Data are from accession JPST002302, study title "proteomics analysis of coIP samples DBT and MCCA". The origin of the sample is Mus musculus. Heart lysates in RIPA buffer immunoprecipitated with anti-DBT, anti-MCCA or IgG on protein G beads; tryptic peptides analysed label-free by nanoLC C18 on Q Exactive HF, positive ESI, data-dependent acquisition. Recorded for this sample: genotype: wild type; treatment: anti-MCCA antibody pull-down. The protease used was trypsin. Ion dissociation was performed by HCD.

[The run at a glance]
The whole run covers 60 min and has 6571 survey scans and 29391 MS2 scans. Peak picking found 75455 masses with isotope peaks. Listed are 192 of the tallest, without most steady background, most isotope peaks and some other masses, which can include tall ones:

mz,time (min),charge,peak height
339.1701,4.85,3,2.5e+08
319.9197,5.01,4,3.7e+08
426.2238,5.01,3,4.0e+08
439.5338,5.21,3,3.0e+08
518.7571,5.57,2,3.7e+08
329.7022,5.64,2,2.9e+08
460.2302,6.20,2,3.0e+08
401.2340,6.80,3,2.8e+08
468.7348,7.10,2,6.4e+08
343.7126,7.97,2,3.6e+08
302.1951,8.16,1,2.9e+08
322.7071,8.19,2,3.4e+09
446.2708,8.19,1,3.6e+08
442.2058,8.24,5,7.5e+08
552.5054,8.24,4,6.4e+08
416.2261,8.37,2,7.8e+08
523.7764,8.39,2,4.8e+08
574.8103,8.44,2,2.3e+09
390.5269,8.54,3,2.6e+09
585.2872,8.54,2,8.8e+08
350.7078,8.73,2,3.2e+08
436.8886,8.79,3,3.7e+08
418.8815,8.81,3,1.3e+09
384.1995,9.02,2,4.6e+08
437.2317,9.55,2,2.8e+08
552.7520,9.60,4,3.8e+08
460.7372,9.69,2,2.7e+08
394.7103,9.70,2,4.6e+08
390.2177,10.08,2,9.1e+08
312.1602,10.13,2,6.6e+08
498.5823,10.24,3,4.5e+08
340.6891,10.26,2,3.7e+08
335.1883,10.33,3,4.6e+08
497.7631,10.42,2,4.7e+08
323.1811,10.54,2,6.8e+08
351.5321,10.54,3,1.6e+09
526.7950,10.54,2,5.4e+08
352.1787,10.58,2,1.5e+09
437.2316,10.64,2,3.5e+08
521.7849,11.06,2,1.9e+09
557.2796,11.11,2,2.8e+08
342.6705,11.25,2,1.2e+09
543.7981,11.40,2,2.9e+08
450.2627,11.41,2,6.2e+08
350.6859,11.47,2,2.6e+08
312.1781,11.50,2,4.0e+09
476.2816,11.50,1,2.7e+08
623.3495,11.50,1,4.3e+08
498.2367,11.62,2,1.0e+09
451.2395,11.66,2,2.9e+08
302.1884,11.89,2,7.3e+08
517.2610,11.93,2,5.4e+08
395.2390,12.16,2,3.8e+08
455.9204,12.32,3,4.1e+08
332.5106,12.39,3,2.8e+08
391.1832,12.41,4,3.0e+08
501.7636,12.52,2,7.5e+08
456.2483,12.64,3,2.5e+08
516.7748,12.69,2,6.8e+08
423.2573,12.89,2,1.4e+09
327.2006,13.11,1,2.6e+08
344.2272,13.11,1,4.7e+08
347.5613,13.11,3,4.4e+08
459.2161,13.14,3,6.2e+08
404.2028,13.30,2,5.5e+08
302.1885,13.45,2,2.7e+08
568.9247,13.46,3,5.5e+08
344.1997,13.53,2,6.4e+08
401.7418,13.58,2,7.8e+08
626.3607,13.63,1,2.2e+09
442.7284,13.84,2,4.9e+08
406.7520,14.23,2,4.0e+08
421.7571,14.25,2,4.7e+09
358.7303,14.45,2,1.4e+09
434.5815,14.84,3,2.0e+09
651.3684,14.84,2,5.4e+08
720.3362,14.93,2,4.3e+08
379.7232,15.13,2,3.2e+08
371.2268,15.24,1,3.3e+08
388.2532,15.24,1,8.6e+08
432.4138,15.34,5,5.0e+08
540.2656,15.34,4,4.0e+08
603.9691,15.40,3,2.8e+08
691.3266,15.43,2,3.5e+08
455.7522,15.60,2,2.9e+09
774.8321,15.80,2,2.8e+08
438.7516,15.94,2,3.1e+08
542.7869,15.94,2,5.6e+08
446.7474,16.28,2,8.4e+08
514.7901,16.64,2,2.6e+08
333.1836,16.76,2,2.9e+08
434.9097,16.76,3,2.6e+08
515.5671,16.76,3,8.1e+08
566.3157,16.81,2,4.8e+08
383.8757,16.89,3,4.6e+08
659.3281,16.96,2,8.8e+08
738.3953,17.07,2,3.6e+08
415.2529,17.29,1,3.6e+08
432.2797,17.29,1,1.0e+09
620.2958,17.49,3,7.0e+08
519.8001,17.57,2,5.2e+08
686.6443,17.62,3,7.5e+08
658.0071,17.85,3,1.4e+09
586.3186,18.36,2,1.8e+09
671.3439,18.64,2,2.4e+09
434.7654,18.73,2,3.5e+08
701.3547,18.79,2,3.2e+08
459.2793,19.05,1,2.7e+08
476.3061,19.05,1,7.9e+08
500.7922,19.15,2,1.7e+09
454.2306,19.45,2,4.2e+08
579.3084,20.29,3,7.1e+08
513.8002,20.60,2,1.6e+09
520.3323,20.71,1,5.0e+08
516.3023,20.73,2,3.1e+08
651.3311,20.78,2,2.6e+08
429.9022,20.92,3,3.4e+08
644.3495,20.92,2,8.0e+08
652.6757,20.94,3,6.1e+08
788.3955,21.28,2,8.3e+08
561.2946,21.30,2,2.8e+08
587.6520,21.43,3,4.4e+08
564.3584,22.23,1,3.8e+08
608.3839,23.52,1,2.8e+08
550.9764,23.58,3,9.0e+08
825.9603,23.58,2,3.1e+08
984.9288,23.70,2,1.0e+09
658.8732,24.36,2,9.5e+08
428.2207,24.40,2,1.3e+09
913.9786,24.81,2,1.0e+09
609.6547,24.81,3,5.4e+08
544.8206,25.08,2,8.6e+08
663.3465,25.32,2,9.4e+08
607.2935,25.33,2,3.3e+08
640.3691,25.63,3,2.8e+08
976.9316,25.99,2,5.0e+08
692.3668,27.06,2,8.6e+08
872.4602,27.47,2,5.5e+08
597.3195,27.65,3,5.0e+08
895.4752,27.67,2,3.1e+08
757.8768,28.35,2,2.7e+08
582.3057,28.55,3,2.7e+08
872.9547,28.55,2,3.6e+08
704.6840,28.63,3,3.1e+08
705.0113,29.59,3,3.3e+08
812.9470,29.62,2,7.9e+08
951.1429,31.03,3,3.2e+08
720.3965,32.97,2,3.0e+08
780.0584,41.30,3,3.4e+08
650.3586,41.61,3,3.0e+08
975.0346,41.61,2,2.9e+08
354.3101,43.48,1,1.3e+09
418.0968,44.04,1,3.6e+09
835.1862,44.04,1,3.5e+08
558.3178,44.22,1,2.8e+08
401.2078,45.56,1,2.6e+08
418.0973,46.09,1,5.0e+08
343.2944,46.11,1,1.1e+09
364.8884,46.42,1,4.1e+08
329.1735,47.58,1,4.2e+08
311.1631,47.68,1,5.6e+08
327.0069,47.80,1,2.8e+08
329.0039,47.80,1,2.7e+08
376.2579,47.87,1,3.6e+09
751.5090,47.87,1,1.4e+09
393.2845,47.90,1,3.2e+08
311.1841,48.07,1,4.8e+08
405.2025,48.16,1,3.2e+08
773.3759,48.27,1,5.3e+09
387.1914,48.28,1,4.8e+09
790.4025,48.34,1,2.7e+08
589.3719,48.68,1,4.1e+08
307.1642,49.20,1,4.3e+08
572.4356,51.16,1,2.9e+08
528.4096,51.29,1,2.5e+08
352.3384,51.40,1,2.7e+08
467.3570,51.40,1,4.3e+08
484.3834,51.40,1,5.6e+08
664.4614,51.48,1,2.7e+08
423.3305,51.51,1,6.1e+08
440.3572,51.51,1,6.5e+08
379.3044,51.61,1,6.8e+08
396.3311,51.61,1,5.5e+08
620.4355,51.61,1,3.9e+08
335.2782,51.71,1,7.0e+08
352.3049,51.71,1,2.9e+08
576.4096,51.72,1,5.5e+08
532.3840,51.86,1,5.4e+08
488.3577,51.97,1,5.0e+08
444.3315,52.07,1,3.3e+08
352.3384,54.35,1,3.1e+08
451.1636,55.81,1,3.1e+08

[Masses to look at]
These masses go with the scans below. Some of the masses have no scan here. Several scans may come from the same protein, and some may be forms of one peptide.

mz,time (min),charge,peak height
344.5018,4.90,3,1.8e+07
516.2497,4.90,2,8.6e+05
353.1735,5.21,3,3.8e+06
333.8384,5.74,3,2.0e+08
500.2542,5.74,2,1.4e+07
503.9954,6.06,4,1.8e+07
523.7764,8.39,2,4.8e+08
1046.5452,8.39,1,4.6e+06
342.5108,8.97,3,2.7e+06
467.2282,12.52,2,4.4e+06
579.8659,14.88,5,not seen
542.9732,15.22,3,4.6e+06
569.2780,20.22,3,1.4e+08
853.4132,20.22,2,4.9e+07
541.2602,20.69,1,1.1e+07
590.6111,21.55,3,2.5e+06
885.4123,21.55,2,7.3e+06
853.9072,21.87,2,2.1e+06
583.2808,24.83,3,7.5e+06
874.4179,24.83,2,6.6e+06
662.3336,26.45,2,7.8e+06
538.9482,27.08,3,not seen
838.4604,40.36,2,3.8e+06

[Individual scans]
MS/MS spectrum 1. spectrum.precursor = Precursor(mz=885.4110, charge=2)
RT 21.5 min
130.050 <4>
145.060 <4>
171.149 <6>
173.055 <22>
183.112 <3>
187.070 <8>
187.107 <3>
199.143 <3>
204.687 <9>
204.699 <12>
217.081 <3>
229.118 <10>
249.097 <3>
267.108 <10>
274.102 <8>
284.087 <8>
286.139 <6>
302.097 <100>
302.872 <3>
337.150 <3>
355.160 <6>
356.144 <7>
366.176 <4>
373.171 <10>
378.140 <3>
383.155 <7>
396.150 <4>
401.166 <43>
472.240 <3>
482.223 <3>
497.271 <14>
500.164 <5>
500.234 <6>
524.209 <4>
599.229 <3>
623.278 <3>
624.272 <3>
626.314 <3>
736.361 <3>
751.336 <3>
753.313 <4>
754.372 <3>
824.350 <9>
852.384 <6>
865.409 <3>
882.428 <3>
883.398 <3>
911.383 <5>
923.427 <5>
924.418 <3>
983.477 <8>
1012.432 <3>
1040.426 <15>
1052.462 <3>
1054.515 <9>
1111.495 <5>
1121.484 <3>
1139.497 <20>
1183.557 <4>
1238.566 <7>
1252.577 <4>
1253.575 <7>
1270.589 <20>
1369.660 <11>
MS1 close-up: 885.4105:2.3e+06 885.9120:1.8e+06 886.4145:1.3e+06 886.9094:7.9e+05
Peak assignments:
mz,ion
145.060,a2
171.149,internal-VV-CO
173.055,b2
187.070,internal-GE
187.107,internal-VS
199.143,internal-VV
217.081,internal-SE
229.118,internal-EV
267.108,internal-Q(deam)H
274.102,a3
284.087,b3-H2O
286.139,internal-GEV
302.097,b3
366.176,internal-HEV
373.171,a4
378.140,internal-Q(deam)HE-H2O
383.155,b4-H2O
396.150,internal-Q(deam)HE
401.166,b4
472.240,a5
482.223,b5-H2O
497.271,y4
500.234,b5
524.209,internal-QQ(deam)HE
626.314,y5
736.361,y6-H2O
754.372,y6
865.409,y7-NH3
882.428,y7
983.477,y8
1054.515,y9
1183.557,y10
1252.577,y11-H2O
1253.575,y11-H2O 13C
1270.589,y11
1369.660,y12
Candidate sequences:
1. DGEVVSEATQQQ(deam)HEVL, probability 95%
2. DGEVVSEATQQ(deam)QHEVL, probability 5%
Protein: Desmin (Des, P31001)

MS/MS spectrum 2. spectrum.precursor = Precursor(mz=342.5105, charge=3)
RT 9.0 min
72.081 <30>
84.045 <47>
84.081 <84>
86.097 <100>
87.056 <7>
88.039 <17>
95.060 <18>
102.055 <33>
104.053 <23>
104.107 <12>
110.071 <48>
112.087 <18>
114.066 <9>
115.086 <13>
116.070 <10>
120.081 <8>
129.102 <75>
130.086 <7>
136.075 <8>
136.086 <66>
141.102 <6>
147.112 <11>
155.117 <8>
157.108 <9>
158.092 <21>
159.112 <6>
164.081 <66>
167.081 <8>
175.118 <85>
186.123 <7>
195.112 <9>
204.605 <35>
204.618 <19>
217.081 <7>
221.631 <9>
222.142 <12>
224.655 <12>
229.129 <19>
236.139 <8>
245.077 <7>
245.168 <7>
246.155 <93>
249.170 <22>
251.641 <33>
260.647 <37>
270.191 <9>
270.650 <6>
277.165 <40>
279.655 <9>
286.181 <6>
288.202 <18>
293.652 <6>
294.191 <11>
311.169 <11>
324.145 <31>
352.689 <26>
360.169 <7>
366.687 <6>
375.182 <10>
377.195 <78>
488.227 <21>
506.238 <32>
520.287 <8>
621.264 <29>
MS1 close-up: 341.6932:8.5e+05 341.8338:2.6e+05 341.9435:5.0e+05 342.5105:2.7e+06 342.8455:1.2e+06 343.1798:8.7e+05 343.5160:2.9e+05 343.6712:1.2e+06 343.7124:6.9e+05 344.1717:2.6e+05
Peak assignments:
mz,ion
84.045,imm. E-H2O
84.081,imm. K-NH3
86.097,imm. L/I
88.039,imm. D
102.055,imm. E
104.053,imm. M
110.071,imm. H
112.087,imm. R-NH3
136.086,a1
157.108,y1-H2O
158.092,y1-NH3
164.081,b1
175.118,y1
217.081,internal-DE-CO
229.129,y2-NH3
245.077,internal-DE
246.155,y2
249.170,a2
251.641,b4-H2O++
260.647,b4++
277.165,b2
360.169,y3-NH3
375.182,y6++
377.195,y3
488.227,y4-H2O
506.238,y4
520.287,b4
621.264,y5
Candidate sequences:
1. (+26)-HLKDEMAR, probability 90%
Protein: Desmin (Des, P31001)

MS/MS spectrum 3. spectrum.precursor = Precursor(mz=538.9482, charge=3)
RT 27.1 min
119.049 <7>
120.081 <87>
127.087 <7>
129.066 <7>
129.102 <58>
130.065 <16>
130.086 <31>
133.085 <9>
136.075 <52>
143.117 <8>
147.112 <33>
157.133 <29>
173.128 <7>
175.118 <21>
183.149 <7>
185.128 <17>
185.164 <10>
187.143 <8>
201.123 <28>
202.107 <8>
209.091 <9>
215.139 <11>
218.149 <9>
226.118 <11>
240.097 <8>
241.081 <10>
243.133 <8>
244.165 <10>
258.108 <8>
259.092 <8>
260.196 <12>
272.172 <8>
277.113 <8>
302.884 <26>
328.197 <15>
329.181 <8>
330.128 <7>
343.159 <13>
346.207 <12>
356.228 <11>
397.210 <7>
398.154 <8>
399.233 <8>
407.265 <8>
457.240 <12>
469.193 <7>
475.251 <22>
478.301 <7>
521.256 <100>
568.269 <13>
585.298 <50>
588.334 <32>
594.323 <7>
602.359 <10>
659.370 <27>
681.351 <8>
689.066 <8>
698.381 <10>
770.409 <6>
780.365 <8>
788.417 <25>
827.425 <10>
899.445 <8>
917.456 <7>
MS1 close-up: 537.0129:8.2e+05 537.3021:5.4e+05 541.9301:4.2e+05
Peak assignments:
mz,ion
129.102,y1-H2O
130.086,y1-NH3
147.112,y1
201.123,y2-NH3
218.149,y2
226.118,b2-NH3
328.197,y3-H2O
329.181,y3-NH3
330.128,internal-EEA
343.159,internal-LND
346.207,y3
356.228,b3
457.240,y4-H2O
475.251,y4
568.269,b5-NH3
585.298,b5
588.334,y5
659.370,y6
681.351,b6-NH3
698.381,b6
770.409,y7-H2O
788.417,y7
827.425,b7
899.445,y8-H2O
917.456,y8
Candidate sequences:
1. NKLNDLEEALQ(deam)QAK, probability 98%
Protein: Keratin, type II cytoskeletal 2 epidermal (KRT2, P35908, Homo sapiens) (or a close relative), a common contaminant

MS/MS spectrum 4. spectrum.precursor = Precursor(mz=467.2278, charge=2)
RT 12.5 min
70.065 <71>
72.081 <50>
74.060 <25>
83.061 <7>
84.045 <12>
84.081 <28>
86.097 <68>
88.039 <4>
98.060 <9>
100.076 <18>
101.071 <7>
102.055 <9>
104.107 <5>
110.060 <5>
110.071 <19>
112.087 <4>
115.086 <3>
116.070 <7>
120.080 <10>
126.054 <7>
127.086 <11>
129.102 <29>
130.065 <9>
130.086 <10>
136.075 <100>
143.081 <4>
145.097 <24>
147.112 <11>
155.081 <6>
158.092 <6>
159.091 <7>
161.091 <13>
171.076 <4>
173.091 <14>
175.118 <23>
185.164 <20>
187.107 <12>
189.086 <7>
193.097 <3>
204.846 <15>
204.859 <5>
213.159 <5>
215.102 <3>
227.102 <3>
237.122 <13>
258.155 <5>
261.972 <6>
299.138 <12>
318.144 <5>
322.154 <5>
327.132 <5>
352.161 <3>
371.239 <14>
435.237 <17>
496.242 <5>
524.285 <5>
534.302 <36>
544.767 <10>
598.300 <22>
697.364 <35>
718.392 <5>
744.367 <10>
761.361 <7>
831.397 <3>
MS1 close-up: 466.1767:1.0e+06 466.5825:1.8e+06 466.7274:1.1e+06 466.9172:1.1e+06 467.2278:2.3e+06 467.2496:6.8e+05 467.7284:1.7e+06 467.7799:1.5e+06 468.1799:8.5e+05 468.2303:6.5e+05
Peak assignments:
mz,ion
74.060,imm. T
86.097,imm. L/I
112.087,imm. R-NH3
136.075,imm. Y
145.097,a2
155.081,b2-H2O
158.092,y1-NH3
173.091,b2
175.118,y1
258.155,y2-CH4SO
318.144,b3-H2O
322.154,y2
371.239,y3-CH4SO
435.237,y3
534.302,y4-CH4SO
598.300,y4
697.364,y5-CH4SO
761.361,y5
Candidate sequences:
1. ATYYIM(ox)R, probability 98%
Protein: Phosphoglucomutase-like protein 5 (Pgm5, Q8BZF8)

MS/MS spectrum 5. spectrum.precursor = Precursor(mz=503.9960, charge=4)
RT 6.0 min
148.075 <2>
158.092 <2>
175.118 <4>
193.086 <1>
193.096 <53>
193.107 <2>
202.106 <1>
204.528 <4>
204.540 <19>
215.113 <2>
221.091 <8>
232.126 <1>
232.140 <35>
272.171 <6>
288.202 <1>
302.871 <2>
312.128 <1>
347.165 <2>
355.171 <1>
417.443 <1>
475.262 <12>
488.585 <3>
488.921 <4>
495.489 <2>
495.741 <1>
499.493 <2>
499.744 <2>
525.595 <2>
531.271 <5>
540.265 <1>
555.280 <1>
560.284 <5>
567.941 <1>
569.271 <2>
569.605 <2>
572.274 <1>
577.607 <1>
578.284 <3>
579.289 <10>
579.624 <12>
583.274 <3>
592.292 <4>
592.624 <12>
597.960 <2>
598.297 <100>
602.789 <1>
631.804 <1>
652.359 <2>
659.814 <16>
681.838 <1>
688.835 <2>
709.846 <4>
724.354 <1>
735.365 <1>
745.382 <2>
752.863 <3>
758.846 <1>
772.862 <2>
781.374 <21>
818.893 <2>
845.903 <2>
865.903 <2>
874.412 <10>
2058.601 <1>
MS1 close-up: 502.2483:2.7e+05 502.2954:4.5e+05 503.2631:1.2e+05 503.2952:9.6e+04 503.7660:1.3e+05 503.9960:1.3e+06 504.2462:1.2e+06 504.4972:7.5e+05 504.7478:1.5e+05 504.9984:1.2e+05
Peak assignments: -
Candidate sequences: unassigned

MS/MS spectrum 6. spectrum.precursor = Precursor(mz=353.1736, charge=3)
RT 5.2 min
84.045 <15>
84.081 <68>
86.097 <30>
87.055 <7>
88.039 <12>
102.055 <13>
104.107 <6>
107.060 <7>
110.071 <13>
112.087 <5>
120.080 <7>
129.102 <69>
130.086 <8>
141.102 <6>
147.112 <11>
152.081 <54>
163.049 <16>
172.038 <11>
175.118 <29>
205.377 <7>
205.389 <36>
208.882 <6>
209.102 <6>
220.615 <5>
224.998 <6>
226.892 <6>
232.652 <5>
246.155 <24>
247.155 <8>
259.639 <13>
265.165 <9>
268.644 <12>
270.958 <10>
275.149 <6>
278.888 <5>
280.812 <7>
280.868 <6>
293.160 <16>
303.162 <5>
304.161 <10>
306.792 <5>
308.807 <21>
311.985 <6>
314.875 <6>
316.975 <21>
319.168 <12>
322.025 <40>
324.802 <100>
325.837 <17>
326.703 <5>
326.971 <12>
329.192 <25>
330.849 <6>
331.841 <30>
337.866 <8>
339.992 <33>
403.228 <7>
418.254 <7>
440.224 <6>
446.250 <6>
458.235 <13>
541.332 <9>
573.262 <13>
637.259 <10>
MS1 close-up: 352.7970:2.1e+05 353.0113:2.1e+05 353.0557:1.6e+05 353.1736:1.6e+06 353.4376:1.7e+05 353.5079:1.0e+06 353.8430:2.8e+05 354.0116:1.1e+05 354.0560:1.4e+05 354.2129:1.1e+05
Peak assignments:
mz,ion
84.045,imm. E-H2O
84.081,imm. K-NH3
86.097,imm. L/I
88.039,imm. D
102.055,imm. E
110.071,imm. H
112.087,imm. R-NH3
152.081,a1
175.118,y1
246.155,y2
259.639,b4-H2O++
265.165,a2
268.644,b4++
275.149,b2-H2O
293.160,b2
329.192,y3-CH4SO
331.841,p-CH4SO+++
458.235,y4-CH4SO
573.262,y5-CH4SO
637.259,y5
Candidate sequences:
1. (ac)-HLKDEM(ox)AR, probability 45%
Protein: Desmin (Des, P31001), if the peptide is right

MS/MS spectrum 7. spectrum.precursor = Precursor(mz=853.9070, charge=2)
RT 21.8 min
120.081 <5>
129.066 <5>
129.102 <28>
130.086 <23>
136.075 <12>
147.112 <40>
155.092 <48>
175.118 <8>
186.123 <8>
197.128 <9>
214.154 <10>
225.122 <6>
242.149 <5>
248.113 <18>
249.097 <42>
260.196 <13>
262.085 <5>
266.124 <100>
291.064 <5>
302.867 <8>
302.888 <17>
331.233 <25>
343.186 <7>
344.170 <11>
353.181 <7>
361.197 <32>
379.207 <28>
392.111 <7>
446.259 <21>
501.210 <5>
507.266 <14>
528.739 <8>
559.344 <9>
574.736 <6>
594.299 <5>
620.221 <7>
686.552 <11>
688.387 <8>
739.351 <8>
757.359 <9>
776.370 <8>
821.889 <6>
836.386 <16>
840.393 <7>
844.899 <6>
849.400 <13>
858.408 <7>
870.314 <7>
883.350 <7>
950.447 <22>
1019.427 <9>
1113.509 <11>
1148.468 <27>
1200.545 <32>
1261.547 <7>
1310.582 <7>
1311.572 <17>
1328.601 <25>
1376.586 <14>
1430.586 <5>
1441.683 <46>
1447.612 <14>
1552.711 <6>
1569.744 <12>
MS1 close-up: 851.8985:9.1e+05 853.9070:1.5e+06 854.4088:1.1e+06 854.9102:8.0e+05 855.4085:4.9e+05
Peak assignments: -
Candidate sequences: unknown

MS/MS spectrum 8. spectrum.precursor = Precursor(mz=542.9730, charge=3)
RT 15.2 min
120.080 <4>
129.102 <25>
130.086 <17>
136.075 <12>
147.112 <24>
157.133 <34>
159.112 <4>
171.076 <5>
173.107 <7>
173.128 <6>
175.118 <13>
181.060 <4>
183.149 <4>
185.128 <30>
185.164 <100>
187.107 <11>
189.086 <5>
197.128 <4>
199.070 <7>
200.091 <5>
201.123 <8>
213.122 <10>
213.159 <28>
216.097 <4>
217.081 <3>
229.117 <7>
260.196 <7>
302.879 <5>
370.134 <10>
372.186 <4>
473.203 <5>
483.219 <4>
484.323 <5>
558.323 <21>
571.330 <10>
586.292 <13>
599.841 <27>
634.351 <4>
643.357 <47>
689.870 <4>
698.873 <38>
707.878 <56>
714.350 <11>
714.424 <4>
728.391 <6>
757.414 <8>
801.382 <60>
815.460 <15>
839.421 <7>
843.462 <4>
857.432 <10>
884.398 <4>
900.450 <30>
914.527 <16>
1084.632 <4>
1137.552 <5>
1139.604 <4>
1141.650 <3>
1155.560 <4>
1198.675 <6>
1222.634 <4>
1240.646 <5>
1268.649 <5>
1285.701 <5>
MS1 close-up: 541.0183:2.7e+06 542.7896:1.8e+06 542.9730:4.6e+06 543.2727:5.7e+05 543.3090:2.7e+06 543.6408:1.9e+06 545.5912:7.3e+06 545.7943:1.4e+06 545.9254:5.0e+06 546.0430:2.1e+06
Peak assignments:
mz,ion
129.102,y1-H2O
130.086,y1-NH3
147.112,y1
173.128,internal-SL-CO
185.164,a2
189.086,internal-ES-CO
199.070,internal-ES-H2O
201.123,internal-SL
213.159,b2
217.081,internal-ES
229.117,internal-VE
260.196,y2
558.323,y6
571.330,y11++
599.841,y12++
634.351,y13-H2O++
643.357,y13++
698.873,y14-H2O++
707.878,y14++
757.414,y15++
1141.650,y11
1198.675,y12
1285.701,y13
Candidate sequences:
1. LVESGEGLVK(cam)PGGSLK, probability 70%
Protein: MAb 44B1 heavy chain (HC, A0A0E4B366), if the peptide is right

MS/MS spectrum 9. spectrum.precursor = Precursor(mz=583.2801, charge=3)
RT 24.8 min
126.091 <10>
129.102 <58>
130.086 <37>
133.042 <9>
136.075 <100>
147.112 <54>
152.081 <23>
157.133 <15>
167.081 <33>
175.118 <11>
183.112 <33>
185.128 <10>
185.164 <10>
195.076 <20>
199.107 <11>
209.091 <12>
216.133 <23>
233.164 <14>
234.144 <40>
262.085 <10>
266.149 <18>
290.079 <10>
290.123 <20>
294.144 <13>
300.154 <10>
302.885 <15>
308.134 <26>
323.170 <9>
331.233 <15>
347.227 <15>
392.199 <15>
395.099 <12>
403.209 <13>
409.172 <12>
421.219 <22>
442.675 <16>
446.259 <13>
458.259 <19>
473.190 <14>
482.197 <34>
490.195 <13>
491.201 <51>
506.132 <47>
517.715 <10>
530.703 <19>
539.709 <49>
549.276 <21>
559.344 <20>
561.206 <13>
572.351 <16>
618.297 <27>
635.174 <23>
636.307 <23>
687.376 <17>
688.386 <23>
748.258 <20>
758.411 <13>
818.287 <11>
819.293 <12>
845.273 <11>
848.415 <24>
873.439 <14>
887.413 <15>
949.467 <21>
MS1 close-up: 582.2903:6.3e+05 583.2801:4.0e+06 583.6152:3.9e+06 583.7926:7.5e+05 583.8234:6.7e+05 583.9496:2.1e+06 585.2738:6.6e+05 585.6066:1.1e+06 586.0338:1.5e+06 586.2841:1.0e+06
Peak assignments:
mz,ion
129.102,y1-H2O
130.086,y1-NH3
133.042,imm. C(cam)
136.075,imm. Y
147.112,y1
152.081,a1
290.123,b2-H2O
300.154,internal-IDA
308.134,b2
331.233,y3
403.209,b3-H2O
421.219,b3
446.259,y4
549.276,b4
559.344,y5
618.297,b5-H2O
636.307,b5
688.386,y6
848.415,y7
949.467,y8
Candidate sequences:
1. (ac)-HQIQSYTC(cam)EIDALK, probability 90%
Protein: Desmin (Des, P31001)

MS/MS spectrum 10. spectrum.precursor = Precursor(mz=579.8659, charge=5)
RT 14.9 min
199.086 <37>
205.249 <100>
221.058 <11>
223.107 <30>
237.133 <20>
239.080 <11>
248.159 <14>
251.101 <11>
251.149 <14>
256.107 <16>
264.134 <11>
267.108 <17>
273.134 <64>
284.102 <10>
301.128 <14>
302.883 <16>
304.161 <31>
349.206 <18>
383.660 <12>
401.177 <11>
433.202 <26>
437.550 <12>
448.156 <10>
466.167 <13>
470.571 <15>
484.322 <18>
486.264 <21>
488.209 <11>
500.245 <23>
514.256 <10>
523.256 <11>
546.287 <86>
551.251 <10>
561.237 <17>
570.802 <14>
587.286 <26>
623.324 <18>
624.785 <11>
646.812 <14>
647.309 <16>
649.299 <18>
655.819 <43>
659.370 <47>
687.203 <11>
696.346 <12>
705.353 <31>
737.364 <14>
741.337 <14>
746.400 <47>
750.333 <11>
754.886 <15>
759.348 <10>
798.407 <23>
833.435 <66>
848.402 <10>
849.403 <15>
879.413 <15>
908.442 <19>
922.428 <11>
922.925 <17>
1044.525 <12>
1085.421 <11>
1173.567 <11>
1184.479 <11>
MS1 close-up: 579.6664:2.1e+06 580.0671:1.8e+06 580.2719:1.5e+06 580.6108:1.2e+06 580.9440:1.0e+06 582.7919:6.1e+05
Peak assignments: -
Candidate sequences: none found

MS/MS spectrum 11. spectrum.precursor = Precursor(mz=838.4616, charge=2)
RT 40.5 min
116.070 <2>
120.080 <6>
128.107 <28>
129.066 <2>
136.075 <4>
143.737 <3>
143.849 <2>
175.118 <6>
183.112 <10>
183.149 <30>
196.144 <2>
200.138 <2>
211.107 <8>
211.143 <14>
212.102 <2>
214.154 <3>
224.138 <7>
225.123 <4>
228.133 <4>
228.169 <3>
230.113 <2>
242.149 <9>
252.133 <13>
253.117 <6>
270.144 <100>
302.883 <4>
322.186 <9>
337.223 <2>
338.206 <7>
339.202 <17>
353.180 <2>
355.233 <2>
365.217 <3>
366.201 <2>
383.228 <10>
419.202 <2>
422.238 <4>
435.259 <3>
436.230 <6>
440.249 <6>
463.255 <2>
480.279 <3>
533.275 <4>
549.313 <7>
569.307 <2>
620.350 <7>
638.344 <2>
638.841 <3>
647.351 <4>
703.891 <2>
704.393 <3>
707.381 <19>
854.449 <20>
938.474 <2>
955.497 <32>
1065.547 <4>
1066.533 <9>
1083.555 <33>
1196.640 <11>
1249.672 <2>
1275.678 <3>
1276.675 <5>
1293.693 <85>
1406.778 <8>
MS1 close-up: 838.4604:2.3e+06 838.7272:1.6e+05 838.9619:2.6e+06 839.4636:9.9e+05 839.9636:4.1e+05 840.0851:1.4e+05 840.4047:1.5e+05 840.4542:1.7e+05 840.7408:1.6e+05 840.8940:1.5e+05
Peak assignments:
mz,ion
120.080,imm. F
128.107,a1
175.118,y1
183.149,internal-LP-CO
200.138,internal-NL-CO
211.143,internal-LP
212.102,internal-QT-H2O
228.133,internal-NL
230.113,internal-QT
242.149,a2
252.133,b2-H2O
253.117,b2-NH3
270.144,b2
322.186,y2
339.202,internal-PIQ
355.233,a3
365.217,b3-H2O
366.201,b3-NH3
383.228,b3
419.202,y3-NH3
436.230,y3
440.249,internal-PIQT
463.255,b4-NH3
480.279,b4
533.275,y9-H2O++
549.313,y4
620.350,y5
638.344,y11-H2O++
638.841,y11-NH3++
647.351,y11++
703.891,y12++
704.393,b6-NH3
707.381,y6
854.449,y7
938.474,y8-NH3
955.497,y8
1065.547,y9-H2O
1066.533,y9-NH3
1083.555,y9
1196.640,y10
1275.678,y11-H2O
1276.675,y11-NH3
1293.693,y11
1406.778,y12
Candidate sequences:
1. (ac)-INLPIQTFSALNFR, probability 30%
Protein: Desmin (Des, P31001), if the peptide is right

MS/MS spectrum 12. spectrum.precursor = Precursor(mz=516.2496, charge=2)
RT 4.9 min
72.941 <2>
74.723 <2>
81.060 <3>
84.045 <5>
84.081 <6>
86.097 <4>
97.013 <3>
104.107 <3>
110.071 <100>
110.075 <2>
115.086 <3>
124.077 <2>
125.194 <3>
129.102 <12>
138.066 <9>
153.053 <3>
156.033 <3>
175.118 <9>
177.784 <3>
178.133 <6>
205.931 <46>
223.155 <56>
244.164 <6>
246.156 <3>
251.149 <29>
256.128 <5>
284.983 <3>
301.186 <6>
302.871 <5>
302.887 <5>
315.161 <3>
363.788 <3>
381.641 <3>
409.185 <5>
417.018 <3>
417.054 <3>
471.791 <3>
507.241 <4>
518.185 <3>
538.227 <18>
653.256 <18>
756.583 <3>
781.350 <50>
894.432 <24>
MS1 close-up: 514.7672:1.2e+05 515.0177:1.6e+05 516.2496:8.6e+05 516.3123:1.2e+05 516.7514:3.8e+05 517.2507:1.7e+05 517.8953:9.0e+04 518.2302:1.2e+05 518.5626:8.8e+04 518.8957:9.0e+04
Peak assignments:
mz,ion
84.045,imm. E-H2O
84.081,imm. K-NH3
86.097,imm. L/I
110.071,imm. H
175.118,y1
223.155,a2
246.156,y2
251.149,b2
409.185,y3
507.241,p-H2O++
538.227,y4
653.256,y5
781.350,y6
894.432,y7
Candidate sequences:
1. HLKDEM(diox)AR, probability 90%
Protein: Desmin (Des, P31001)

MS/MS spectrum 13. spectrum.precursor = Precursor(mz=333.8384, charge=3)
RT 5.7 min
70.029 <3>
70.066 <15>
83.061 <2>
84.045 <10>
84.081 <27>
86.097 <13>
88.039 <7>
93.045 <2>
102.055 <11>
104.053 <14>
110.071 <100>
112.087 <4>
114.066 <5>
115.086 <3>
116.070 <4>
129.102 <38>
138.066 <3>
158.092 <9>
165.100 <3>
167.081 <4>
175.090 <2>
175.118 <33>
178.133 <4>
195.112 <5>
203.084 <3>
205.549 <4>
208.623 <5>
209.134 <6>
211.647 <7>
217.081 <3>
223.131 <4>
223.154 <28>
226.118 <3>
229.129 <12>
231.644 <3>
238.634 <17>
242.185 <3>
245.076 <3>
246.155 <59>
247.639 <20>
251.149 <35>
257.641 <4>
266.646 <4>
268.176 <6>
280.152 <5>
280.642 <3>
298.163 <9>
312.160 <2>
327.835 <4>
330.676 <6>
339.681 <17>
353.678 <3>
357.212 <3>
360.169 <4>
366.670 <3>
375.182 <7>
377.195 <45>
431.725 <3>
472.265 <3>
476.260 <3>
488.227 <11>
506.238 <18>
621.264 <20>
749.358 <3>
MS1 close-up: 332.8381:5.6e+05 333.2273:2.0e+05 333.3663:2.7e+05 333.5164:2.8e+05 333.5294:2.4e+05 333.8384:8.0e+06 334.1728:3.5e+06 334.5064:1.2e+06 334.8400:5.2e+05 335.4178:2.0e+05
Relative to scan 2, this peptide measures about 26.02 Da lighter. Shared peaks include scan 2's y1, y2, y3, y4, y5 and y6++. Shifted by that mass, divided by the ion's charge: that scan's b2 to 251.149, b4++ to 247.639.
Peak assignments:
mz,ion
84.045,imm. E-H2O
84.081,imm. K-NH3
86.097,imm. L/I
88.039,imm. D
102.055,imm. E
104.053,imm. M
110.071,imm. H
112.087,imm. R-NH3
158.092,y1-NH3
175.090,internal-MA-CO
175.118,y1
203.084,internal-MA
217.081,internal-DE-CO
223.154,a2
229.129,y2-NH3
238.634,b4-H2O++
242.185,internal-LK
245.076,internal-DE
246.155,y2
247.639,b4++
251.149,b2
312.160,b5++
327.835,p-H2O+++
357.212,internal-LKD
360.169,y3-NH3
366.670,y6-NH3++
375.182,y6++
377.195,y3
431.725,y7++
476.260,b4-H2O
488.227,y4-H2O
506.238,y4
621.264,y5
749.358,y6
Candidate sequences:
1. HLKDEMAR, probability 99%
Protein: Desmin (Des, P31001)

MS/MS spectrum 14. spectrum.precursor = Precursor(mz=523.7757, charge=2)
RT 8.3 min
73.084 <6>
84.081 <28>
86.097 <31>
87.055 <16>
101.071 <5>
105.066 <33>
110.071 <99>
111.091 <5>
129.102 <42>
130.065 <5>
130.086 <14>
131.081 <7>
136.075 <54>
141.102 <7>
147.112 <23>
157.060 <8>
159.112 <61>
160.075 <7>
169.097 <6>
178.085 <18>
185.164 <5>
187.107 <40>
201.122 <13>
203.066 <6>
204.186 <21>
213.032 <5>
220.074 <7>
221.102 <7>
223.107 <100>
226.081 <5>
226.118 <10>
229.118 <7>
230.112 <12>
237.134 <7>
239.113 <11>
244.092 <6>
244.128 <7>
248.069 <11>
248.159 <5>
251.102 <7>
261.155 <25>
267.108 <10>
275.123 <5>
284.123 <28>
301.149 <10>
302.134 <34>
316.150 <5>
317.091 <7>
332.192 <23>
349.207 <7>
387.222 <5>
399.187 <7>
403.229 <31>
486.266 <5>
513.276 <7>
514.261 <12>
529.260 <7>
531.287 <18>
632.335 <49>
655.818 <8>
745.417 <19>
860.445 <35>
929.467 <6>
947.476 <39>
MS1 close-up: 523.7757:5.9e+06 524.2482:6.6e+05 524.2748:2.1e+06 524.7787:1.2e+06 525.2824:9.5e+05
Peak assignments:
mz,ion
84.081,imm. K-NH3
86.097,imm. L/I
87.055,imm. N
101.071,imm. Q
129.102,y1-H2O
130.086,y1-NH3
147.112,y1
159.112,a2
169.097,b2-H2O
187.107,b2
201.122,internal-DL-CO
203.066,internal-SD
229.118,internal-DL
230.112,internal-TQ
244.128,y2-NH3
261.155,y2
284.123,b3-H2O
301.149,internal-TQA
302.134,b3
316.150,internal-SDL
332.192,y3
403.229,y4
514.261,y5-NH3
531.287,y5
632.335,y6
745.417,y7
860.445,y8
929.467,y9-H2O
947.476,y9
Candidate sequences:
1. VSDLTQAANK, probability 99%
Protein: Desmin (Des, P31001)

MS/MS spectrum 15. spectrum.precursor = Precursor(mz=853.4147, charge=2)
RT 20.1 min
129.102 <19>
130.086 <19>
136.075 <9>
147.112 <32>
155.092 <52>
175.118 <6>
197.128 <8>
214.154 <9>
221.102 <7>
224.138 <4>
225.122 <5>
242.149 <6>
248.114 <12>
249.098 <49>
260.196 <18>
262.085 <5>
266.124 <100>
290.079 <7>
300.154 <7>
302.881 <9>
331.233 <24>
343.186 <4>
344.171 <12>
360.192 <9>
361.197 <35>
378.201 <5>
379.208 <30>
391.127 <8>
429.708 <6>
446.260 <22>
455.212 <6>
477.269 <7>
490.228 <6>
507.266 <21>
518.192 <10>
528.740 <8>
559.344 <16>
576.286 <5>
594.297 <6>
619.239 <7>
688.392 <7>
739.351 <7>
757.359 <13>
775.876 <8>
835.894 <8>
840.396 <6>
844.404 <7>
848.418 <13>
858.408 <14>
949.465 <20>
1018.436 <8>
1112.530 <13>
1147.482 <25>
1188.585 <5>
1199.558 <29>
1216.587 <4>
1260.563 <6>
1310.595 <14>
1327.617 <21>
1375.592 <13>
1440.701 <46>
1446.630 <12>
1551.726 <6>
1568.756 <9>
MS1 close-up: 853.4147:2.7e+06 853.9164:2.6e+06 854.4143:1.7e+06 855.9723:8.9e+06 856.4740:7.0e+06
Relative to scan 9, the neutral mass is about 42.00 Da lighter. The peaks in common include scan 9's y1, y3, y4, y5, y6, y7 and y8. Moved by the same mass: that scan's b2 to 266.124, b3 to 379.208, b4 to 507.266, b5 to 594.297.
Peak assignments:
mz,ion
129.102,y1-H2O
130.086,y1-NH3
136.075,imm. Y
147.112,y1
214.154,internal-QI-CO
242.149,internal-QI
248.114,b2-H2O
249.098,b2-NH3
260.196,y2
262.085,internal-TC(cam)
266.124,b2
290.079,internal-C(cam)E
300.154,internal-IDA
331.233,y3
361.197,b3-H2O
379.208,b3
391.127,internal-TC(cam)E
429.708,b7++
446.260,y4
507.266,b4
518.192,internal-C(cam)EID
559.344,y5
576.286,b5-H2O
594.297,b5
688.392,y6
739.351,b6-H2O
757.359,b6
775.876,y13-H2O++
840.396,b7-H2O
844.404,p-H2O++
848.418,y7
858.408,b7
949.465,y8
1018.436,b8
1112.530,y9
1147.482,b9
1199.558,y10
1260.563,b10
1310.595,y11-NH3
1327.617,y11
1375.592,b11
1440.701,y12
1446.630,b12
1551.726,y13-NH3
1568.756,y13
Candidate sequences:
1. HQIQSYTC(cam)EIDALK, probability 99%
Protein: Desmin (Des, P31001)

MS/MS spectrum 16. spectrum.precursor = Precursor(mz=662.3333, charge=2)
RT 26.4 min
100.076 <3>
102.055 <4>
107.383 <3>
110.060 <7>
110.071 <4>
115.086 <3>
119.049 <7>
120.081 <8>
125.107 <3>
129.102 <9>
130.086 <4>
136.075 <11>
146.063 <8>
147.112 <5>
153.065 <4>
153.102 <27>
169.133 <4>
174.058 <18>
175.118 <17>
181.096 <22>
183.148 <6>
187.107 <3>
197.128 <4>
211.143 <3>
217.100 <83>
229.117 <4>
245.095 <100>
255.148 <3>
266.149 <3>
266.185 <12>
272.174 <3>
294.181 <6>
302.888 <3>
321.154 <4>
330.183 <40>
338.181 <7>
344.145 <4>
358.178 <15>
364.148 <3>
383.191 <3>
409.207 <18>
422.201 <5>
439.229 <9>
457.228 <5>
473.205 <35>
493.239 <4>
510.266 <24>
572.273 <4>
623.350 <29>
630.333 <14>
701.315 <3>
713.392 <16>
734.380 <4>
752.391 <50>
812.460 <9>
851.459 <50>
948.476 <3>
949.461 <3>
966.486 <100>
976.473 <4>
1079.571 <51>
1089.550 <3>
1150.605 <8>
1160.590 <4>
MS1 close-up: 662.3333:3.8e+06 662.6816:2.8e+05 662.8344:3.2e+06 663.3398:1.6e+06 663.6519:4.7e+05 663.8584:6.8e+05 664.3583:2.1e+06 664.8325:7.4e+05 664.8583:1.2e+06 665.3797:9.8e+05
Peak assignments:
mz,ion
102.055,imm. E
136.075,imm. Y
146.063,a1
174.058,b1
175.118,y1
217.100,a2
229.117,internal-LD
245.095,b2
321.154,y2-NH3
330.183,a3
338.181,y2
344.145,internal-DVE
358.178,b3
422.201,y3-NH3
439.229,y3
457.228,internal-LDVE
473.205,b4
493.239,y4-NH3
510.266,y4
572.273,b5
623.350,y5
701.315,b6
734.380,y6-H2O
752.391,y6
851.459,y7
948.476,y8-H2O
949.461,y8-NH3
966.486,y8
1079.571,y9
1150.605,y10
Candidate sequences:
1. (ac)-MALDVEIATYR, probability 90%
Protein: Desmin (Des, P31001)

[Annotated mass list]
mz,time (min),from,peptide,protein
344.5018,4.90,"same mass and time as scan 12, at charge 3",HLKDEM(diox)AR,Des
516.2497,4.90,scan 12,HLKDEM(diox)AR,Des
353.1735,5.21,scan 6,(ac)-HLKDEM(ox)AR (only a guess),"Des, if the peptide is right"
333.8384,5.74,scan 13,HLKDEMAR,Des
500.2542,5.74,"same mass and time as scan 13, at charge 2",HLKDEMAR,Des
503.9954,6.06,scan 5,unassigned,-
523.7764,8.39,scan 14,VSDLTQAANK,Des
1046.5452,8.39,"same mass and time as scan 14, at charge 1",VSDLTQAANK,Des
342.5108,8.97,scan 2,(+26)-HLKDEMAR,Des
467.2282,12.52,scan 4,ATYYIM(ox)R,Pgm5
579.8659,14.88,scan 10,unassigned,-
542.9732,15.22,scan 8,LVESGEGLVK(cam)PGGSLK (uncertain),"MAb 44B1 heavy chain (A0A0E4B366), if the peptide is right"
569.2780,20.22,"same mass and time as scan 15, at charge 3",HQIQSYTC(cam)EIDALK,Des
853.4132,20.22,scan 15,HQIQSYTC(cam)EIDALK,Des
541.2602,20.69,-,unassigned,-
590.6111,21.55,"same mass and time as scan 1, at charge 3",DGEVVSEATQQQ(deam)HEVL (site uncertain),Des
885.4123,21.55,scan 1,DGEVVSEATQQQ(deam)HEVL (site uncertain),Des
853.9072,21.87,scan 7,unassigned,-
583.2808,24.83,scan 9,(ac)-HQIQSYTC(cam)EIDALK,Des
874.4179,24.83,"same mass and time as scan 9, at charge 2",(ac)-HQIQSYTC(cam)EIDALK,Des
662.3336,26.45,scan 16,(ac)-MALDVEIATYR,Des
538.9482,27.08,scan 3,NKLNDLEEALQ(deam)QAK,"KRT2 of Homo sapiens (or a close relative), a contaminant"
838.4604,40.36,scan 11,(ac)-INLPIQTFSALNFR (only a guess),"Des, if the peptide is right"

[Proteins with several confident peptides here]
- Scans 1, 2, 9, 12, 13, 14, 15 and 16: 5 peptides of Desmin (Des, P31001). These scans cover residues 299-308, 325-338, 375-382, 395-405 and 454-469 of its 469 residues. Scans 6 and 11 may belong here too.